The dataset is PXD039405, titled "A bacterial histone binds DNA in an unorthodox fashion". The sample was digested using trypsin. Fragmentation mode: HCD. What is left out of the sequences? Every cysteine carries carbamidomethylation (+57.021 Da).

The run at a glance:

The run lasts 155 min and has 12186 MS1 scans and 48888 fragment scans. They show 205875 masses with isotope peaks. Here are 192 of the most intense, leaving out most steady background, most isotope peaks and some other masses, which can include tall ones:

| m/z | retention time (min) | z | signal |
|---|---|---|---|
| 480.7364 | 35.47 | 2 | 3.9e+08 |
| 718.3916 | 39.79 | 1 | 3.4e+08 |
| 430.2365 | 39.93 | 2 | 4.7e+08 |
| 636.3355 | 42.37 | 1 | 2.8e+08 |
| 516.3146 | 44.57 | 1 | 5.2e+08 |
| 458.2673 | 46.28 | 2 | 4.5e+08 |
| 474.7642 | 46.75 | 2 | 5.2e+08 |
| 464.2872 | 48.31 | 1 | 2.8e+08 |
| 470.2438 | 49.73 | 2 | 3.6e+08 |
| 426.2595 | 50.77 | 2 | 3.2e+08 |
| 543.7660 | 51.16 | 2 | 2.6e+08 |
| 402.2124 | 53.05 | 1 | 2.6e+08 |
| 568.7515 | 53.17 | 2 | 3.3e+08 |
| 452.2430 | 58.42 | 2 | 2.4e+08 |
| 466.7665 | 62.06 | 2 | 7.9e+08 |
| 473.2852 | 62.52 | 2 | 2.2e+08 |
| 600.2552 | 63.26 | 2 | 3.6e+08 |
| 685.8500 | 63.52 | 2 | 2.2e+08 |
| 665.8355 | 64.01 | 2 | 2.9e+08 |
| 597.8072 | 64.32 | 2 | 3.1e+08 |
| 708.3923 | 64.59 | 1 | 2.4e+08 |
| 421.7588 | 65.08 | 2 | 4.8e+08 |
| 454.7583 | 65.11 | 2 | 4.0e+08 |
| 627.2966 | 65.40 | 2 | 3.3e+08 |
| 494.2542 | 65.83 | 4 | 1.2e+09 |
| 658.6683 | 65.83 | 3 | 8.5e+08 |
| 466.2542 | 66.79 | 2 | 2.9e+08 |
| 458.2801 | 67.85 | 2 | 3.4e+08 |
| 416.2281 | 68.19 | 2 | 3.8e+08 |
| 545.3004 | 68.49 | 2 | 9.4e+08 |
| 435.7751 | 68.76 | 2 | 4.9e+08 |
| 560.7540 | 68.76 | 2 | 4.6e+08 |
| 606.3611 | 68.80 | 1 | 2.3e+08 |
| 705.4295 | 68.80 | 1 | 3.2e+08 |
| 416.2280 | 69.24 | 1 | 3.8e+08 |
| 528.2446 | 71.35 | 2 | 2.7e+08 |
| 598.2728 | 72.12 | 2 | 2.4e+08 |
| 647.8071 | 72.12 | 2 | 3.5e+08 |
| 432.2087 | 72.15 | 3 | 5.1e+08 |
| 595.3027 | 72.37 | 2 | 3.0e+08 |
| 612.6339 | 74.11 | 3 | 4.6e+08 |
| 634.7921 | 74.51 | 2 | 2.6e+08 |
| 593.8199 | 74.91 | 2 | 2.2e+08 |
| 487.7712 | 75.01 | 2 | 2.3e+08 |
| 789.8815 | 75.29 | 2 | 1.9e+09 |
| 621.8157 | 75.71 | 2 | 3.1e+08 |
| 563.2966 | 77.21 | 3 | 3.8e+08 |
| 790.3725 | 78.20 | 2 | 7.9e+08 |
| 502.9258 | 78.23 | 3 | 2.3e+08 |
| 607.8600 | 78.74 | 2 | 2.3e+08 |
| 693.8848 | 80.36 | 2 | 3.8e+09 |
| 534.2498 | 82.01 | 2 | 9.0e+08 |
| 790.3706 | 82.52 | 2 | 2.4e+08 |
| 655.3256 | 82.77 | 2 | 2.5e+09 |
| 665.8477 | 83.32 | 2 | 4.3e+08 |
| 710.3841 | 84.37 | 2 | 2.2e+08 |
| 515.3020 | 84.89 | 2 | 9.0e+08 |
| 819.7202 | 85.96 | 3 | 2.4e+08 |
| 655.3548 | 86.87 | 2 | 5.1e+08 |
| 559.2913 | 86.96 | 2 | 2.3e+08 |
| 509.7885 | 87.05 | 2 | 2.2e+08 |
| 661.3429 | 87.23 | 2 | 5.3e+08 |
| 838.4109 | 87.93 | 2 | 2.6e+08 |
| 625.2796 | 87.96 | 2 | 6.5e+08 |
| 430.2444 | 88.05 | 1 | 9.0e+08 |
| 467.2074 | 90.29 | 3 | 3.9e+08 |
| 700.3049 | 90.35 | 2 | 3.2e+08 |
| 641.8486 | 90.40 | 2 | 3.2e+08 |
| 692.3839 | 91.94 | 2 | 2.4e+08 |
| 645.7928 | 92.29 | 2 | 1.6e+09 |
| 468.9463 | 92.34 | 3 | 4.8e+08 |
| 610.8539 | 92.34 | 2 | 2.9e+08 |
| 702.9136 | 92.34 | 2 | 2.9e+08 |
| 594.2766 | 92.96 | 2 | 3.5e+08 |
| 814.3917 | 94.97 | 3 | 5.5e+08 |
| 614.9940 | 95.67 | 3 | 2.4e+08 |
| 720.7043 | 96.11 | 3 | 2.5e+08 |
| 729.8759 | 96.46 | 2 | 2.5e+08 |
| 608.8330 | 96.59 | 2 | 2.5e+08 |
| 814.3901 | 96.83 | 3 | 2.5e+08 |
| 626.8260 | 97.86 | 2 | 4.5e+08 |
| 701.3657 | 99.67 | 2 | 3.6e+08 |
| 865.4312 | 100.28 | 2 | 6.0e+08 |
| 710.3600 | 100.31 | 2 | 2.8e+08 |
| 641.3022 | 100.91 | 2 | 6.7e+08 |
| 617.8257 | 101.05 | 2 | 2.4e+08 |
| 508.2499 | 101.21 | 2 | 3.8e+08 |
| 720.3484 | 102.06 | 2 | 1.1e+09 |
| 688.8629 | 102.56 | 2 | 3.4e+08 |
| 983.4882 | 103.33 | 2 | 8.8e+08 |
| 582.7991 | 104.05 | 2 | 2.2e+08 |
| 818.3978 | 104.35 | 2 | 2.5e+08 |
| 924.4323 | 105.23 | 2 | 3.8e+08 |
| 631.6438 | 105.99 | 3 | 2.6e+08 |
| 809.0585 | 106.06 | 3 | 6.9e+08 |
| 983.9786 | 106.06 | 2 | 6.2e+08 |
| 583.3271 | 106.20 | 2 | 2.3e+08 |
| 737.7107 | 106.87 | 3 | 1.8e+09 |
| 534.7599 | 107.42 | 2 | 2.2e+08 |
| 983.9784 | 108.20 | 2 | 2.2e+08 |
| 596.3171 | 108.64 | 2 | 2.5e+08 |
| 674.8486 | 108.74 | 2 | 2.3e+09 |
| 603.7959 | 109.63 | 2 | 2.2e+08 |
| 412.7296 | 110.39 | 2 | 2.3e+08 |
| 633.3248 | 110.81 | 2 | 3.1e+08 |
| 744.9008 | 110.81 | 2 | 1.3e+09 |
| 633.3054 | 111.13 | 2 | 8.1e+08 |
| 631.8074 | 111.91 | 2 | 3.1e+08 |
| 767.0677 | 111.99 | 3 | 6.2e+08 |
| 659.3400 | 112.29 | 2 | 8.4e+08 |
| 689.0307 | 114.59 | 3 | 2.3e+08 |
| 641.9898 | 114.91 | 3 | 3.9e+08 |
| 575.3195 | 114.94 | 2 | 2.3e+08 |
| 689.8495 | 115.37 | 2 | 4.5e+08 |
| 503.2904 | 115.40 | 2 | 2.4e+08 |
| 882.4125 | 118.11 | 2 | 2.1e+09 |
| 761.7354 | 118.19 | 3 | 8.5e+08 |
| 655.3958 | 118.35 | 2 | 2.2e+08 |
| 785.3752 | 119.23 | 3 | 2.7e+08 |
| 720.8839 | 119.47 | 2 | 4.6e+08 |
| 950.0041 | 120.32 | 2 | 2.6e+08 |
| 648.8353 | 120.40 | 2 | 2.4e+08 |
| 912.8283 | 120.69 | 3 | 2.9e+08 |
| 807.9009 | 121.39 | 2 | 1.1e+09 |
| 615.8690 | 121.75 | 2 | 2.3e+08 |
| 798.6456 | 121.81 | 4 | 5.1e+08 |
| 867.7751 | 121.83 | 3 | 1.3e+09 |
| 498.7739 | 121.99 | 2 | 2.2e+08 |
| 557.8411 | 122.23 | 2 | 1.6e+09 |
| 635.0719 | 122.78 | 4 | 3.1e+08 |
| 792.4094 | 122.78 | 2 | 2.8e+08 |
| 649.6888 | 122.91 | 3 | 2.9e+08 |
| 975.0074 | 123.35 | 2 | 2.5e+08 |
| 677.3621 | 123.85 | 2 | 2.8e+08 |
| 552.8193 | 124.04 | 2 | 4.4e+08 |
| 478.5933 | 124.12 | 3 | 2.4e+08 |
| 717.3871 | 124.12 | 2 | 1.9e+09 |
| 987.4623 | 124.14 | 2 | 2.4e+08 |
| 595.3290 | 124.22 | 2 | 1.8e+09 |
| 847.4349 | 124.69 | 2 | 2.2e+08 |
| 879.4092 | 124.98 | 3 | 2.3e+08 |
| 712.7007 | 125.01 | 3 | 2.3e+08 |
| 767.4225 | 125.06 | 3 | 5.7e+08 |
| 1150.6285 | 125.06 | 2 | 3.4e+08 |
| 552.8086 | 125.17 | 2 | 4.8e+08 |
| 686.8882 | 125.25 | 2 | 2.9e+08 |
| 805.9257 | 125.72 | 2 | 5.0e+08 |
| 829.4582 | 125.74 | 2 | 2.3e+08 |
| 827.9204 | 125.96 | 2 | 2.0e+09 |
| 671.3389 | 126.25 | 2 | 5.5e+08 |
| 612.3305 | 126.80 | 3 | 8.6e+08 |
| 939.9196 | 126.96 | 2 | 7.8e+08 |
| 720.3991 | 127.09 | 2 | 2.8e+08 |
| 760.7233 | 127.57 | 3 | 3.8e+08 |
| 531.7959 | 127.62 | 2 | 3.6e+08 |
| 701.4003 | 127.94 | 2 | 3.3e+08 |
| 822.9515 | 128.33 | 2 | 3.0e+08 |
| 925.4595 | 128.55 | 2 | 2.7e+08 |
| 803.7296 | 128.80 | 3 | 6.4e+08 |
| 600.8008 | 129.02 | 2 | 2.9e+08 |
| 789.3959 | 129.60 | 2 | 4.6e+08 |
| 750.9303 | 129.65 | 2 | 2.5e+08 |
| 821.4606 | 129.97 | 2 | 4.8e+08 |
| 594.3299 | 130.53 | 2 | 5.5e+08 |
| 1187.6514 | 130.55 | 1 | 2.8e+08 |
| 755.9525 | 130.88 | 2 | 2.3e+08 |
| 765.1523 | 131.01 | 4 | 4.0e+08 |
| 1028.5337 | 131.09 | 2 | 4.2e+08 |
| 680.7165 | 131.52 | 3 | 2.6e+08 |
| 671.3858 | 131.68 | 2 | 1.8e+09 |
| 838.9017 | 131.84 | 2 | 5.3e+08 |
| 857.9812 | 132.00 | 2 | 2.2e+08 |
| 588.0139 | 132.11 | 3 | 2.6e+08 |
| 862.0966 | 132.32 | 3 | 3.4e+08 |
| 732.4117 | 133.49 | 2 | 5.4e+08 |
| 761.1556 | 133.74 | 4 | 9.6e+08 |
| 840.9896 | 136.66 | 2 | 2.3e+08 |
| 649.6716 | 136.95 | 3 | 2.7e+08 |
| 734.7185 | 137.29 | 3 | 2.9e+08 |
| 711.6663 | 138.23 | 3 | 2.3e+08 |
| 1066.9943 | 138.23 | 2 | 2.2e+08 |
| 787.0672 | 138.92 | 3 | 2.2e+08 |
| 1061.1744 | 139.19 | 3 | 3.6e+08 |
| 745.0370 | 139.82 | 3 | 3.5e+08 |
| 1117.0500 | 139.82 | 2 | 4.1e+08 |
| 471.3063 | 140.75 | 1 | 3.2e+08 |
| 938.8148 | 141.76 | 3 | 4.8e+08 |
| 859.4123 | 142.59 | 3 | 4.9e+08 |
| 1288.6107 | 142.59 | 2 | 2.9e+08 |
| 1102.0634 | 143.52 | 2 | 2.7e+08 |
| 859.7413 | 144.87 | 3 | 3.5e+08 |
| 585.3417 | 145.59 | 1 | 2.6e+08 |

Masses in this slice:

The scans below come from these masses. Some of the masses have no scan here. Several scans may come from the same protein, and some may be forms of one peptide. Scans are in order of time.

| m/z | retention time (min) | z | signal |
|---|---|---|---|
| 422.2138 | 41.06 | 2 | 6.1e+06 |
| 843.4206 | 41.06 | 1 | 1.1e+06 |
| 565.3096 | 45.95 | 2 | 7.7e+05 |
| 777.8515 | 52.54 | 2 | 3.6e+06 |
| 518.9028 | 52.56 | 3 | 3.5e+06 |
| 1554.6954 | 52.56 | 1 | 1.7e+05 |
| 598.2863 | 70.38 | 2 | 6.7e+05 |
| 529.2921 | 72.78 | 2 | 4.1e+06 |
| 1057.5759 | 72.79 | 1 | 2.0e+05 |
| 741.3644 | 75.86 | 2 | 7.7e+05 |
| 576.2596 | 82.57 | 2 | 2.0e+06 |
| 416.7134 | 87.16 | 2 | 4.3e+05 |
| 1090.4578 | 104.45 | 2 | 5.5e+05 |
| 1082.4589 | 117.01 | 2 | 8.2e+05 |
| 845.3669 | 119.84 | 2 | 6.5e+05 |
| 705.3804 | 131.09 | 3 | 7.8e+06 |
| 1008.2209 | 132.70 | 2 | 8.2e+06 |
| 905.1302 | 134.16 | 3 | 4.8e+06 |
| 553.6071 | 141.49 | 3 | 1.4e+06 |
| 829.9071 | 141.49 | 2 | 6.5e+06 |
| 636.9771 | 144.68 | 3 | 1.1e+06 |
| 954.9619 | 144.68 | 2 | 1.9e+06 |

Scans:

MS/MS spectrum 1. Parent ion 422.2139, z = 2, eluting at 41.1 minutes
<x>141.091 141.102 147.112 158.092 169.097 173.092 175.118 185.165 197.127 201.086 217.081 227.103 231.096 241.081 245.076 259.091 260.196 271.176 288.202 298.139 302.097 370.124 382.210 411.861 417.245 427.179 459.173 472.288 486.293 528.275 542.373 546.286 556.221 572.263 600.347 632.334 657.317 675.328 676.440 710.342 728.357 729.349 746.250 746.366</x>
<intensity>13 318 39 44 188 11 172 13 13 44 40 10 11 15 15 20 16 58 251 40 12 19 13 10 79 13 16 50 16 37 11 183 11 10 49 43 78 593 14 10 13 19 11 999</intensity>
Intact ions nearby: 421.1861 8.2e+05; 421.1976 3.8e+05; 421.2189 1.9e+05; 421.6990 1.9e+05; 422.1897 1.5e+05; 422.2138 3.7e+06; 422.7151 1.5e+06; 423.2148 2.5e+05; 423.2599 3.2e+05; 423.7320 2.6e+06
Best candidate: PAEEELR
Reliability: probable, 90%
Ions assigned: [(141.102, "a2"), (158.092, "y1-NH3"), (169.097, "b2"), (173.092, "int(AE-CO)"), (175.118, "y1"), (201.086, "int(AE)"), (231.096, "int(EE-CO)"), (241.081, "int(EE-H2O)"), (259.091, "int(EE)"), (271.176, "y2-NH3"), (288.202, "y2"), (298.139, "b3"), (417.245, "y3"), (427.179, "b4"), (459.173, "int(AEEE)"), (528.275, "y4-H2O"), (546.286, "y4"), (556.221, "b5"), (657.317, "y5-H2O"), (675.328, "y5"), (728.357, "y6-H2O"), (746.366, "y6")]

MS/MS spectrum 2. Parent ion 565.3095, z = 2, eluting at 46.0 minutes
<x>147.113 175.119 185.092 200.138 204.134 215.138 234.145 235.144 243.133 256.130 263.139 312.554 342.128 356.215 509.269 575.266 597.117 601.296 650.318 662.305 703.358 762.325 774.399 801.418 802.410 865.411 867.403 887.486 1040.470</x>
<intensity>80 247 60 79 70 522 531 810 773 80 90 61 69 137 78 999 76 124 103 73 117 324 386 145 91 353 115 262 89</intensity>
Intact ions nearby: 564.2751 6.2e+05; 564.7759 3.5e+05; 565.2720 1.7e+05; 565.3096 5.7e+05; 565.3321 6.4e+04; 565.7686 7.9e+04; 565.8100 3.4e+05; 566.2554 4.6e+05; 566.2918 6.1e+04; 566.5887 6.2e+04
Best candidate: LEIAKPEDSK
Reliability: secure, 99%
Ions assigned: [(147.113, "y1"), (200.138, "int(AK)"), (215.138, "a2"), (234.145, "y2"), (243.133, "b2"), (342.128, "int(PED)"), (356.215, "b3"), (575.266, "y5"), (703.358, "y6"), (774.399, "y7"), (887.486, "y8")]

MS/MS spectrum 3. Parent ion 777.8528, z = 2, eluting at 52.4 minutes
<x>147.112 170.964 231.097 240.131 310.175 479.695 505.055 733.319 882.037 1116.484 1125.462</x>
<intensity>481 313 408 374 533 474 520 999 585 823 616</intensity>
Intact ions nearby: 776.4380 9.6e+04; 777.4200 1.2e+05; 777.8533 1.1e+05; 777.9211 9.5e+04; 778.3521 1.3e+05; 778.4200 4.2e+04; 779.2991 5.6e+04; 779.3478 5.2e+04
Best candidate: KAETGTSYYDEYK
Reliability: probable, 90%
Ions assigned: [(147.112, "y1"), (231.097, "int(ET)"), (310.175, "y2"), (1116.484, "b10"), (1125.462, "y9")]

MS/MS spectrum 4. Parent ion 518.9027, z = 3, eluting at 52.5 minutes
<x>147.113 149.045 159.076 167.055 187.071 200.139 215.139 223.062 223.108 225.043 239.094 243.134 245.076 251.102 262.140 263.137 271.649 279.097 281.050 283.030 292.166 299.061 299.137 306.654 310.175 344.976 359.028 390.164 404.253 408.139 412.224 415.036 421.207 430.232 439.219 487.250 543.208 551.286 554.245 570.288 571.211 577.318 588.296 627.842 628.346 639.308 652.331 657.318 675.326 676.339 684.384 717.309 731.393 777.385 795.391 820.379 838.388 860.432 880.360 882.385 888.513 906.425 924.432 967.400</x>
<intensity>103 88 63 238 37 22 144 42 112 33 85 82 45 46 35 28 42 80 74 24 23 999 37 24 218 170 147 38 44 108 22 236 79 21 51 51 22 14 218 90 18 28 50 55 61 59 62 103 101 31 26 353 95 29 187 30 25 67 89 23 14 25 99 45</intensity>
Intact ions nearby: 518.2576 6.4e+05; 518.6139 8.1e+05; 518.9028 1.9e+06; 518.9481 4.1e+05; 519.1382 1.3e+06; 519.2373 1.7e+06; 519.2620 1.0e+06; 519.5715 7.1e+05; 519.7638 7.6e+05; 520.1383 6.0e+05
Best candidate: KAETGTSYYDEYK
Reliability: secure, 99%
Ions assigned: [(147.113, "y1"), (200.139, "b2"), (292.166, "y2-H2O"), (310.175, "y2"), (408.139, "int(YDE)"), (412.224, "b4-H2O"), (421.207, "y3-H2O"), (430.232, "b4"), (439.219, "y3"), (487.250, "b5"), (554.245, "y4"), (570.288, "b6-H2O"), (588.296, "b6"), (657.318, "b7-H2O"), (675.326, "b7"), (717.309, "y5"), (820.379, "b8-H2O"), (838.388, "b8"), (880.360, "y6"), (967.400, "y7")]

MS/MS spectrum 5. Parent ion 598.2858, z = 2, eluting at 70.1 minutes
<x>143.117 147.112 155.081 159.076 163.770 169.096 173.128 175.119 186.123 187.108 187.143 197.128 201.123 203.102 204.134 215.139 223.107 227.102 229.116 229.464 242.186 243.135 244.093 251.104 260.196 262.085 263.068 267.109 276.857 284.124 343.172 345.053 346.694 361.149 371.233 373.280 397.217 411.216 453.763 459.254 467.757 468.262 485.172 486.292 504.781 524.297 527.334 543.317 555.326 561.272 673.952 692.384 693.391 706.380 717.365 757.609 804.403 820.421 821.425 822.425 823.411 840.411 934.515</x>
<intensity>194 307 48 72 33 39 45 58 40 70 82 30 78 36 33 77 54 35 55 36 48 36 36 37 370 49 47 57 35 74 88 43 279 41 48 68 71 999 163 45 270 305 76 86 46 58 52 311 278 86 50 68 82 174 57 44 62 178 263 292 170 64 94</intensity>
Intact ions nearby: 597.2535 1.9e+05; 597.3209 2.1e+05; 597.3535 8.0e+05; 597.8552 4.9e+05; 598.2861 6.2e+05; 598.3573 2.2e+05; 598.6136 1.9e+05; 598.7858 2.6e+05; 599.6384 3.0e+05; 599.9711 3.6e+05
Best candidate: LDM(+15.99)NYGPEIK
Reliability: secure, 99%
Ions assigned: [(147.112, "y1"), (201.123, "a2"), (229.116, "b2"), (242.186, "y2-H2O"), (260.196, "y2"), (284.124, "int(GPE)"), (371.233, "y3-H2O"), (486.292, "y4"), (543.317, "y5"), (706.380, "y6"), (820.421, "y7")]
Apparently also in the isolation window: RADLVHEILK, charge 2, m/z 597.35; its peaks: b3 343.172, y3 373.280, b5 555.326, b6 692.384, b7 821.425, b8 934.515

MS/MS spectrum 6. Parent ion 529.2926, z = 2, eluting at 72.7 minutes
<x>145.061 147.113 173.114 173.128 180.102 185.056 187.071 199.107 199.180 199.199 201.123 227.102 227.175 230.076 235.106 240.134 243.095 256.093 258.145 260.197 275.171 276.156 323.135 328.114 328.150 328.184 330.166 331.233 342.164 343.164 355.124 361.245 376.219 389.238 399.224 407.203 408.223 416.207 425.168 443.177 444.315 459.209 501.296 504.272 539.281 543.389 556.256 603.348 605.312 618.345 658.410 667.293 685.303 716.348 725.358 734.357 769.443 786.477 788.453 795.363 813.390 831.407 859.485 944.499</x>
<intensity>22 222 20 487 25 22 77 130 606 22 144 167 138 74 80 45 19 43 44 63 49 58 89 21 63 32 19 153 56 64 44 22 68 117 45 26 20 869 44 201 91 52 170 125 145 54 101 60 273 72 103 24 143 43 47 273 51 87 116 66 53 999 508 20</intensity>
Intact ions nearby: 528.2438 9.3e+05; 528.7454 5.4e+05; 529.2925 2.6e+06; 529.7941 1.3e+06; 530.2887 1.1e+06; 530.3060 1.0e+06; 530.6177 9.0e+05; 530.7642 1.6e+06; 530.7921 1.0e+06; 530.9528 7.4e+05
Best candidate: ILPETDLEK
Reliability: secure, 99%
Ions assigned: [(147.113, "y1"), (199.107, "int(PE-CO)"), (199.180, "a2"), (227.102, "int(PE)"), (227.175, "b2"), (258.145, "y2-H2O"), (276.156, "y2"), (328.150, "int(PET)"), (330.166, "int(TDL)"), (389.238, "y3"), (407.203, "y7-H2O++"), (416.207, "y7++"), (443.177, "int(PETD)"), (459.209, "int(ETDL)"), (504.272, "y4"), (556.256, "int(PETDL)"), (605.312, "y5"), (685.303, "int(PETDLE)"), (716.348, "y6-H2O"), (734.357, "y6"), (813.390, "y7-H2O"), (831.407, "y7"), (944.499, "y8")]
Apparently also in the isolation window: GSEQDVIALK, charge 2, m/z 530.29; its peaks: b2 145.061, y2 260.197, y3 331.233, y4 444.315, y5 543.389, y6 658.410, y7 786.477

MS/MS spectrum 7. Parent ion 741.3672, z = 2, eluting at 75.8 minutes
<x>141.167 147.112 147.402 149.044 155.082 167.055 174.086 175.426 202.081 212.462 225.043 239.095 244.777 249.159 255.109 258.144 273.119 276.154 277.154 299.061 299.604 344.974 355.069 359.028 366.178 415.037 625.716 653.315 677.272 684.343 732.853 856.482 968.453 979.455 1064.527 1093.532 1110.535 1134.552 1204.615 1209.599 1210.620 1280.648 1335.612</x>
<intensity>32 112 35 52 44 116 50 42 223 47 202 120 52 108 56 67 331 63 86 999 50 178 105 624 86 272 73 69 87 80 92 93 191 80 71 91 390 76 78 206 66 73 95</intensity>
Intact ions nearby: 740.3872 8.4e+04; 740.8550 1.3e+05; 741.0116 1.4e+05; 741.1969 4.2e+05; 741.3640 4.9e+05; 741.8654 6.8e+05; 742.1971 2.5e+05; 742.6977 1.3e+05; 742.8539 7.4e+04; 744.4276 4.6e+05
Best candidate: no peptide assigned

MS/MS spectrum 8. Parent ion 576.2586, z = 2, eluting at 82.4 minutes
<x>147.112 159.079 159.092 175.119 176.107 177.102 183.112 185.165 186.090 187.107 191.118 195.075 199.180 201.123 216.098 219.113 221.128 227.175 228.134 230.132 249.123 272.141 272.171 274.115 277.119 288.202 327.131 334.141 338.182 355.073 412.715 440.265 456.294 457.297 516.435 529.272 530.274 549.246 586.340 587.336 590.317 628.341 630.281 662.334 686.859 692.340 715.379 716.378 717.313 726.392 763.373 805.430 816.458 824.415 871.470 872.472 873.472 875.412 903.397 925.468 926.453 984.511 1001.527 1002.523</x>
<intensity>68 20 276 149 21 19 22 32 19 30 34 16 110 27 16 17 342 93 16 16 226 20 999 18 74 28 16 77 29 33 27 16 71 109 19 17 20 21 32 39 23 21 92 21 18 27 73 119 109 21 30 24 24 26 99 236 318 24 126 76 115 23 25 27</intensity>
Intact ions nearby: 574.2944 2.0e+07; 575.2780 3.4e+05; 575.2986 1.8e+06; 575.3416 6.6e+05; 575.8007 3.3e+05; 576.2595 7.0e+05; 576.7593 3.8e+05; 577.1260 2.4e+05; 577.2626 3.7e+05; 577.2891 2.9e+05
Best candidate: TFWSGADDPR
Reliability: secure, 98%
Ions assigned: [(159.092, "imm. W"), (175.119, "y1"), (216.098, "int(SGA)"), (221.128, "a2"), (249.123, "b2"), (272.171, "y2"), (274.115, "int(WS)"), (630.281, "y6"), (717.313, "y7"), (903.397, "y8")]

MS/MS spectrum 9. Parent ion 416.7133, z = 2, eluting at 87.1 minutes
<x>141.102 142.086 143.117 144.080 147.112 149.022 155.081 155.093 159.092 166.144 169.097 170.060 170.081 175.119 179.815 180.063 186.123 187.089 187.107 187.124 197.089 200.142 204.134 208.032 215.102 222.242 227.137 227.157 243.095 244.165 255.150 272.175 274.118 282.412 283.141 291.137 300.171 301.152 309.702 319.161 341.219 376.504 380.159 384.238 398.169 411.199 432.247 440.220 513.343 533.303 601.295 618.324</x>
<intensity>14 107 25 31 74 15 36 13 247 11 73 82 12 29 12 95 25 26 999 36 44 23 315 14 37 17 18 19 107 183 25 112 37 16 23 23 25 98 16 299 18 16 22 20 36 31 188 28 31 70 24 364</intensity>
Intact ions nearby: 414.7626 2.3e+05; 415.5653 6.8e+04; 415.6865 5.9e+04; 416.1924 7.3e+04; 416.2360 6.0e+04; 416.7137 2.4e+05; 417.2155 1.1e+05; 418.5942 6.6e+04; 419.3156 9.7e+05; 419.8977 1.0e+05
Best candidate: DVWLDGK
Reliability: secure, 99%
Ions assigned: [(147.112, "y1"), (159.092, "imm. W"), (186.123, "y2-H2O"), (187.107, "a2"), (197.089, "b2-H2O"), (204.134, "y2"), (215.102, "b2"), (272.175, "int(WL-CO)"), (300.171, "int(WL)"), (301.152, "y3-H2O"), (319.161, "y3"), (432.247, "y4"), (601.295, "y5-NH3"), (618.324, "y5")]

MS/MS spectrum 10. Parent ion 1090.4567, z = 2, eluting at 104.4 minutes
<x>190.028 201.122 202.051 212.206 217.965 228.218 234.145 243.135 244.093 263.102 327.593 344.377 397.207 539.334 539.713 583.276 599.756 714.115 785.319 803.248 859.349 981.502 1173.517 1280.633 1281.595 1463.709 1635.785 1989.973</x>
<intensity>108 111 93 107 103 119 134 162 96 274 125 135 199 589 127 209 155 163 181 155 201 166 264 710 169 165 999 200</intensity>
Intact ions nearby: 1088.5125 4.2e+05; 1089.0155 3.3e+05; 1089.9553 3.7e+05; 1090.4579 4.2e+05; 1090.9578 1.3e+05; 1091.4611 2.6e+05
Best candidate: FDLEEDQELQM(+15.99)SDADYSK as its M+1 isotope
Reliability: probable, 90%
Ions assigned: [(234.145, "y2"), (263.102, "b2"), (397.207, "y3"), (583.276, "y5"), (785.319, "y7"), (859.349, "b7-H2O"), (1173.517, "y10")]

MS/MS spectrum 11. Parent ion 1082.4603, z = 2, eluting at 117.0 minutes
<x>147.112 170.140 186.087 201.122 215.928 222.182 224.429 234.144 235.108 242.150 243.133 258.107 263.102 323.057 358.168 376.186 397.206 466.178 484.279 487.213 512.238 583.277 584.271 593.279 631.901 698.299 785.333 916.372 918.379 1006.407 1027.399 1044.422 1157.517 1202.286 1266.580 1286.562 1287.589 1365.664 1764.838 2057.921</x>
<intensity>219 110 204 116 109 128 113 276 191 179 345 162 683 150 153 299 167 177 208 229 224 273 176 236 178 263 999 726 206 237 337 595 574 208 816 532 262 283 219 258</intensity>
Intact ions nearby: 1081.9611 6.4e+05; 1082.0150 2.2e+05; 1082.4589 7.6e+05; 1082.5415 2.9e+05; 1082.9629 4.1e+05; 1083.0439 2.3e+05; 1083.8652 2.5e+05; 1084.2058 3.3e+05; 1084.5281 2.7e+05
Best candidate: FDLEEDQELQMSDADYSK as its M+1 isotope
Reliability: secure, 99%
Ions assigned: [(147.112, "y1"), (234.144, "y2"), (235.108, "a2"), (242.150, "int(LQ)"), (243.133, "int(LE)"), (258.107, "int(QE)"), (263.102, "b2"), (376.186, "b3"), (397.206, "y3"), (487.213, "b4-H2O"), (512.238, "y4"), (583.277, "y5"), (698.299, "y6"), (785.333, "y7"), (916.372, "y8"), (1006.407, "b8"), (1027.399, "y9-NH3"), (1044.422, "y9"), (1157.517, "y10"), (1286.562, "y11")]

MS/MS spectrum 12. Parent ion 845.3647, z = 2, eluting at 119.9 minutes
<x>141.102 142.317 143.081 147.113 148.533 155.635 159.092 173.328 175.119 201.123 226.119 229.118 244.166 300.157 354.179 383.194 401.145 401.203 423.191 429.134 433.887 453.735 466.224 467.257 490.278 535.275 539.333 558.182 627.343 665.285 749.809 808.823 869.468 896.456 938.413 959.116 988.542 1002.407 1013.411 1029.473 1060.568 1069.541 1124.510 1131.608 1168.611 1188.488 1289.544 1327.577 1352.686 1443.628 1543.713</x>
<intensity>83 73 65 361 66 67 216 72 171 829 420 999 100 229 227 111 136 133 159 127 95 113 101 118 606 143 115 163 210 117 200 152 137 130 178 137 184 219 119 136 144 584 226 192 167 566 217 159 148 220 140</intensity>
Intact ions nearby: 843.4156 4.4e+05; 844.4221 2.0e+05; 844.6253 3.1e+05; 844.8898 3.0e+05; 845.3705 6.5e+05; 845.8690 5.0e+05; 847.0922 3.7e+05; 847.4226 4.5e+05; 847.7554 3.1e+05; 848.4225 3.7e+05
Best candidate: DLATTWDETSFM(+15.99)EK
Reliability: probable, 90%
Ions assigned: [(147.113, "y1"), (159.092, "imm. W"), (201.123, "a2"), (229.118, "b2"), (300.157, "b3"), (383.194, "b4-H2O"), (401.203, "b4"), (423.191, "y3"), (938.413, "y8-CH4SO"), (1002.407, "y8"), (1188.488, "y9"), (1289.544, "y10")]

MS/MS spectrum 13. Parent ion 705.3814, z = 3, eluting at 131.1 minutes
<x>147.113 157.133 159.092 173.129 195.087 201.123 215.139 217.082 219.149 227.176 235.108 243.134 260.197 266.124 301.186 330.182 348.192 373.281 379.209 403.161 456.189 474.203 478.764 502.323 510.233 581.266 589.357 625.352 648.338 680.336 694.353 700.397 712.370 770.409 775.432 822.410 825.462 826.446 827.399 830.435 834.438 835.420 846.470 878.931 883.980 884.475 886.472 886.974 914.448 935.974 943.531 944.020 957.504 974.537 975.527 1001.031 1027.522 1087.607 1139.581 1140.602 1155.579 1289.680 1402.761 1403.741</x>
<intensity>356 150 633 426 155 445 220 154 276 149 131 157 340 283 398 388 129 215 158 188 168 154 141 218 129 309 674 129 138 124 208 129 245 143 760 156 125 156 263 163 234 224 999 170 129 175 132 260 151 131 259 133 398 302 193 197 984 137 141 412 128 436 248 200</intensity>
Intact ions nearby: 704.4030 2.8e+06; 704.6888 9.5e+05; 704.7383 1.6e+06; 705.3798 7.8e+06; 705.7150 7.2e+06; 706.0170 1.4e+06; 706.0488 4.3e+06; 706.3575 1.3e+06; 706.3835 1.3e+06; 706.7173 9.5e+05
Best candidate: LSFVAGHLSDIQAWSEILK
Reliability: secure, 99%
Ions assigned: [(147.113, "y1"), (159.092, "imm. W"), (173.129, "a2"), (195.087, "int(GH)"), (201.123, "b2"), (215.139, "int(EI-CO)"), (217.082, "int(SE)"), (227.176, "int(IL)"), (235.108, "int(SF)"), (243.134, "int(EI)"), (260.197, "y2"), (266.124, "int(AGH)"), (330.182, "b3-H2O"), (348.192, "b3"), (373.281, "y3"), (379.209, "y6-H2O++"), (403.161, "int(WSE)"), (478.764, "y8-H2O++"), (502.323, "y4"), (589.357, "y5"), (712.370, "b7"), (770.409, "y13++"), (775.432, "y6"), (825.462, "b8"), (834.438, "y15++"), (846.470, "y7"), (883.980, "y16++"), (884.475, "y16++ M+1"), (957.504, "y17++"), (974.537, "y8"), (1001.031, "y18++"), (1027.522, "b10"), (1087.607, "y9"), (1140.602, "b11"), (1289.680, "y11"), (1402.761, "y12")]

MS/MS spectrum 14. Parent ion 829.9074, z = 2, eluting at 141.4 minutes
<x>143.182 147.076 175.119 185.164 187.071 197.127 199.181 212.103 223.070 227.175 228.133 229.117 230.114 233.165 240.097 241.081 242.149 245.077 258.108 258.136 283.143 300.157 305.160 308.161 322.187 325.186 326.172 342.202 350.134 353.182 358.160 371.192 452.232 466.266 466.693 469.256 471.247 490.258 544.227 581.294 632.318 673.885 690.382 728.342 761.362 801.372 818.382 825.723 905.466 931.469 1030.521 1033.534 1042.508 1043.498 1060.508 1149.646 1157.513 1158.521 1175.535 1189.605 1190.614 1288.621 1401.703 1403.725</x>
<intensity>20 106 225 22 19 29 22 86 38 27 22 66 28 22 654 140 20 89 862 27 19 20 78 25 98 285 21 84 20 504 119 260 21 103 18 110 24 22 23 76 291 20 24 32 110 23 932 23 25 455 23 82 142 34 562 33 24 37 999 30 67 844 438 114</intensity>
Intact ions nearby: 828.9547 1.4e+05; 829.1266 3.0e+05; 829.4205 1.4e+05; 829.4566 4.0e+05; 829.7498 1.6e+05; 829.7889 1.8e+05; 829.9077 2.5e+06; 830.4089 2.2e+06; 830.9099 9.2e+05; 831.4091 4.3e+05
Best candidate: EQILDEIGEYFFR
Reliability: secure, 99%
Ions assigned: [(175.119, "y1"), (187.071, "int(GE)"), (199.181, "int(IL-CO)"), (227.175, "int(IL)"), (229.117, "int(LD)"), (230.114, "a2"), (240.097, "b2-H2O"), (241.081, "b2-NH3"), (242.149, "int(QI)"), (245.077, "int(DE)"), (258.108, "b2"), (300.157, "int(EIG)"), (305.160, "y2-NH3"), (322.187, "y2"), (342.202, "int(ILD)"), (350.134, "int(GEY)"), (353.182, "b3-H2O"), (358.160, "int(LDE)"), (371.192, "b3"), (452.232, "y3-NH3"), (466.266, "b4-H2O"), (469.256, "y3"), (471.247, "int(ILDE)"), (581.294, "b5-H2O"), (632.318, "y4"), (728.342, "b6"), (761.362, "y5"), (818.382, "y6"), (931.469, "y7"), (1060.508, "y8"), (1175.535, "y9"), (1288.621, "y10"), (1401.703, "y11")]

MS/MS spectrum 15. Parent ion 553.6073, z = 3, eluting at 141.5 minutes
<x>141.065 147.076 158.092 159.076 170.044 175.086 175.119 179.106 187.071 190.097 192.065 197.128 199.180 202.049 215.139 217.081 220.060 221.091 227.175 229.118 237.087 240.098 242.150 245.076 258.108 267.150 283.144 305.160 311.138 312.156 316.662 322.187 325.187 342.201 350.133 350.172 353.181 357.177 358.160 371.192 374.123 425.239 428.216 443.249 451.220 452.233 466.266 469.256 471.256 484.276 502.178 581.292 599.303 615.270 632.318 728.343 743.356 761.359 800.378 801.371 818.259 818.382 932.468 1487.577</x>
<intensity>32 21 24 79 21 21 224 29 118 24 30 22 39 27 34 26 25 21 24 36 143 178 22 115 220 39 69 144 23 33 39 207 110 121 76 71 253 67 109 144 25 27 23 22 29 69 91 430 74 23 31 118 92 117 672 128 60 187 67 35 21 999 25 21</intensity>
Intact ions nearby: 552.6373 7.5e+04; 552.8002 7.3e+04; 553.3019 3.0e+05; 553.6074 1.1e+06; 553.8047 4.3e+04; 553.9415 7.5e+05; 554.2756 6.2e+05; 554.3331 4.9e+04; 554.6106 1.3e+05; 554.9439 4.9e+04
Same neutral mass as scan 14, at another charge and at about the same time. The peaks in common include scan 14's b3, b6, y1, y2, y3, y4, y5 and y6.
Best candidate: EQILDEIGEYFFR
Reliability: secure, 99%
Ions assigned: [(158.092, "y1-NH3"), (159.076, "int(GE-CO)"), (175.119, "y1"), (187.071, "int(GE)"), (199.180, "int(IL-CO)"), (217.081, "int(DE-CO)"), (227.175, "int(IL)"), (229.118, "int(LD)"), (240.098, "b2-H2O"), (242.150, "int(QI)"), (245.076, "int(DE)"), (258.108, "b2"), (283.144, "int(YF-CO)"), (305.160, "y2-NH3"), (311.138, "int(YF)"), (316.662, "y4++"), (322.187, "y2"), (342.201, "int(ILD)"), (350.133, "int(GEY)"), (353.181, "b3-H2O"), (358.160, "int(LDE)"), (371.192, "b3"), (452.233, "y3-NH3"), (466.266, "b4-H2O"), (469.256, "y3"), (484.276, "b4"), (581.292, "b5-H2O"), (599.303, "b5"), (632.318, "y4"), (728.343, "b6"), (743.356, "y5-H2O"), (761.359, "y5"), (800.378, "y6-H2O"), (818.382, "y6")]

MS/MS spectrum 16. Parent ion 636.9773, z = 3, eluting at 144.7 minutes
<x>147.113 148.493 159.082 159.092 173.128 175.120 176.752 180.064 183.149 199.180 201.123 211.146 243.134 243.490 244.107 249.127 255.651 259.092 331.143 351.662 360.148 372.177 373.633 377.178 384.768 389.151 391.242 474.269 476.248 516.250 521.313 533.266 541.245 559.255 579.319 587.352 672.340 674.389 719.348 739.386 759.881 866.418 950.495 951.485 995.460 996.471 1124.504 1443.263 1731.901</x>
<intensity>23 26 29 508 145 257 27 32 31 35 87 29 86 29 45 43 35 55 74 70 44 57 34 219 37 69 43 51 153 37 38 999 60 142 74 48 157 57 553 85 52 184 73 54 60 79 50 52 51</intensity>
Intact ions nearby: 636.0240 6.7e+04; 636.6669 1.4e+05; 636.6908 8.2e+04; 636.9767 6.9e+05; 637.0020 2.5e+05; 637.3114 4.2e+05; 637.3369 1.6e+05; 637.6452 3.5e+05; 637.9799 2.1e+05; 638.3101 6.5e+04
Best candidate: LDCLGILEEFWGVSDR
Reliability: secure, 99%
Ions assigned: [(159.092, "imm. W"), (175.120, "y1"), (201.123, "a2"), (243.134, "int(LE)"), (244.107, "int(WG)"), (259.092, "int(EE)"), (331.143, "int(CLG)"), (351.662, "y6-NH3++"), (372.177, "int(LEE)"), (377.178, "y3"), (389.151, "b3"), (476.248, "y4"), (533.266, "y5"), (541.245, "b5-H2O"), (559.255, "b5"), (672.340, "b6"), (719.348, "y6"), (866.418, "y7"), (995.460, "y8"), (1124.504, "y9")]

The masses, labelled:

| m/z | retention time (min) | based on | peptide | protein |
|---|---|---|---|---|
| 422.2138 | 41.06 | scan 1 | PAEEELR | - |
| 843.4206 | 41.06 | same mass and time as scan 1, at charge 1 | PAEEELR | - |
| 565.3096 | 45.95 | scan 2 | LEIAKPEDSK | Uncharacterized protein (Q6MMM5) |
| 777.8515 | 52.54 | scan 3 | KAETGTSYYDEYK | serS |
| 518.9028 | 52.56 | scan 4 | KAETGTSYYDEYK | serS |
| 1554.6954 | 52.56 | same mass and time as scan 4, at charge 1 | KAETGTSYYDEYK | serS |
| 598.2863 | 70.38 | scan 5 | LDM(+15.99)NYGPEIK | DUF1266 domain-containing protein (Q6MI61) |
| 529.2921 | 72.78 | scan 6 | ILPETDLEK | DUF1266 domain-containing protein (Q6MI61) |
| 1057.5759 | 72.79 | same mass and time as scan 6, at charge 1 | ILPETDLEK | DUF1266 domain-containing protein (Q6MI61) |
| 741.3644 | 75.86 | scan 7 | unknown | - |
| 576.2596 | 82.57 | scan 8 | TFWSGADDPR | DUF1266 domain-containing protein (Q6MI61) |
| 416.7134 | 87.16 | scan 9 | DVWLDGK | Uncharacterized protein (Q6MMM5) |
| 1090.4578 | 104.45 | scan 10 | FDLEEDQELQM(+15.99)SDADYSK as its M+1 isotope | DUF1266 domain-containing protein (Q6MI61) |
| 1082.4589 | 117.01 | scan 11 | FDLEEDQELQMSDADYSK as its M+1 isotope | DUF1266 domain-containing protein (Q6MI61) |
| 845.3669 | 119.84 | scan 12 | DLATTWDETSFM(+15.99)EK | Uncharacterized protein (Q6MMM5) |
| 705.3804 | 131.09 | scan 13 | LSFVAGHLSDIQAWSEILK | DUF1266 domain-containing protein (Q6MI61) |
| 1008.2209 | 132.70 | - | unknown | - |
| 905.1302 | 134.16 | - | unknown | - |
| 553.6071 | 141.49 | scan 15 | EQILDEIGEYFFR | DUF1266 domain-containing protein (Q6MI61) |
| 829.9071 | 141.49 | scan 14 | EQILDEIGEYFFR | DUF1266 domain-containing protein (Q6MI61) |
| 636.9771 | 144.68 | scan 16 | LDCLGILEEFWGVSDR | DUF1266 domain-containing protein (Q6MI61) |
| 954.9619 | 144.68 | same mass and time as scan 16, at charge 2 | LDCLGILEEFWGVSDR | DUF1266 domain-containing protein (Q6MI61) |

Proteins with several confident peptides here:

- Scans 2, 9 and 12: 3 peptides of Uncharacterized protein (Bd1601, Q6MMM5). These scans cover residues 3-12, 70-76 and 196-209 of its 376 residues.
- Scans 5, 6, 8, 10, 11, 13, 14, 15 and 16: 7 peptides of DUF1266 domain-containing protein (Bd3309, Q6MI61). These scans cover residues 4-12, 51-89, 135-152, 183-201 and 225-234 of its 256 residues.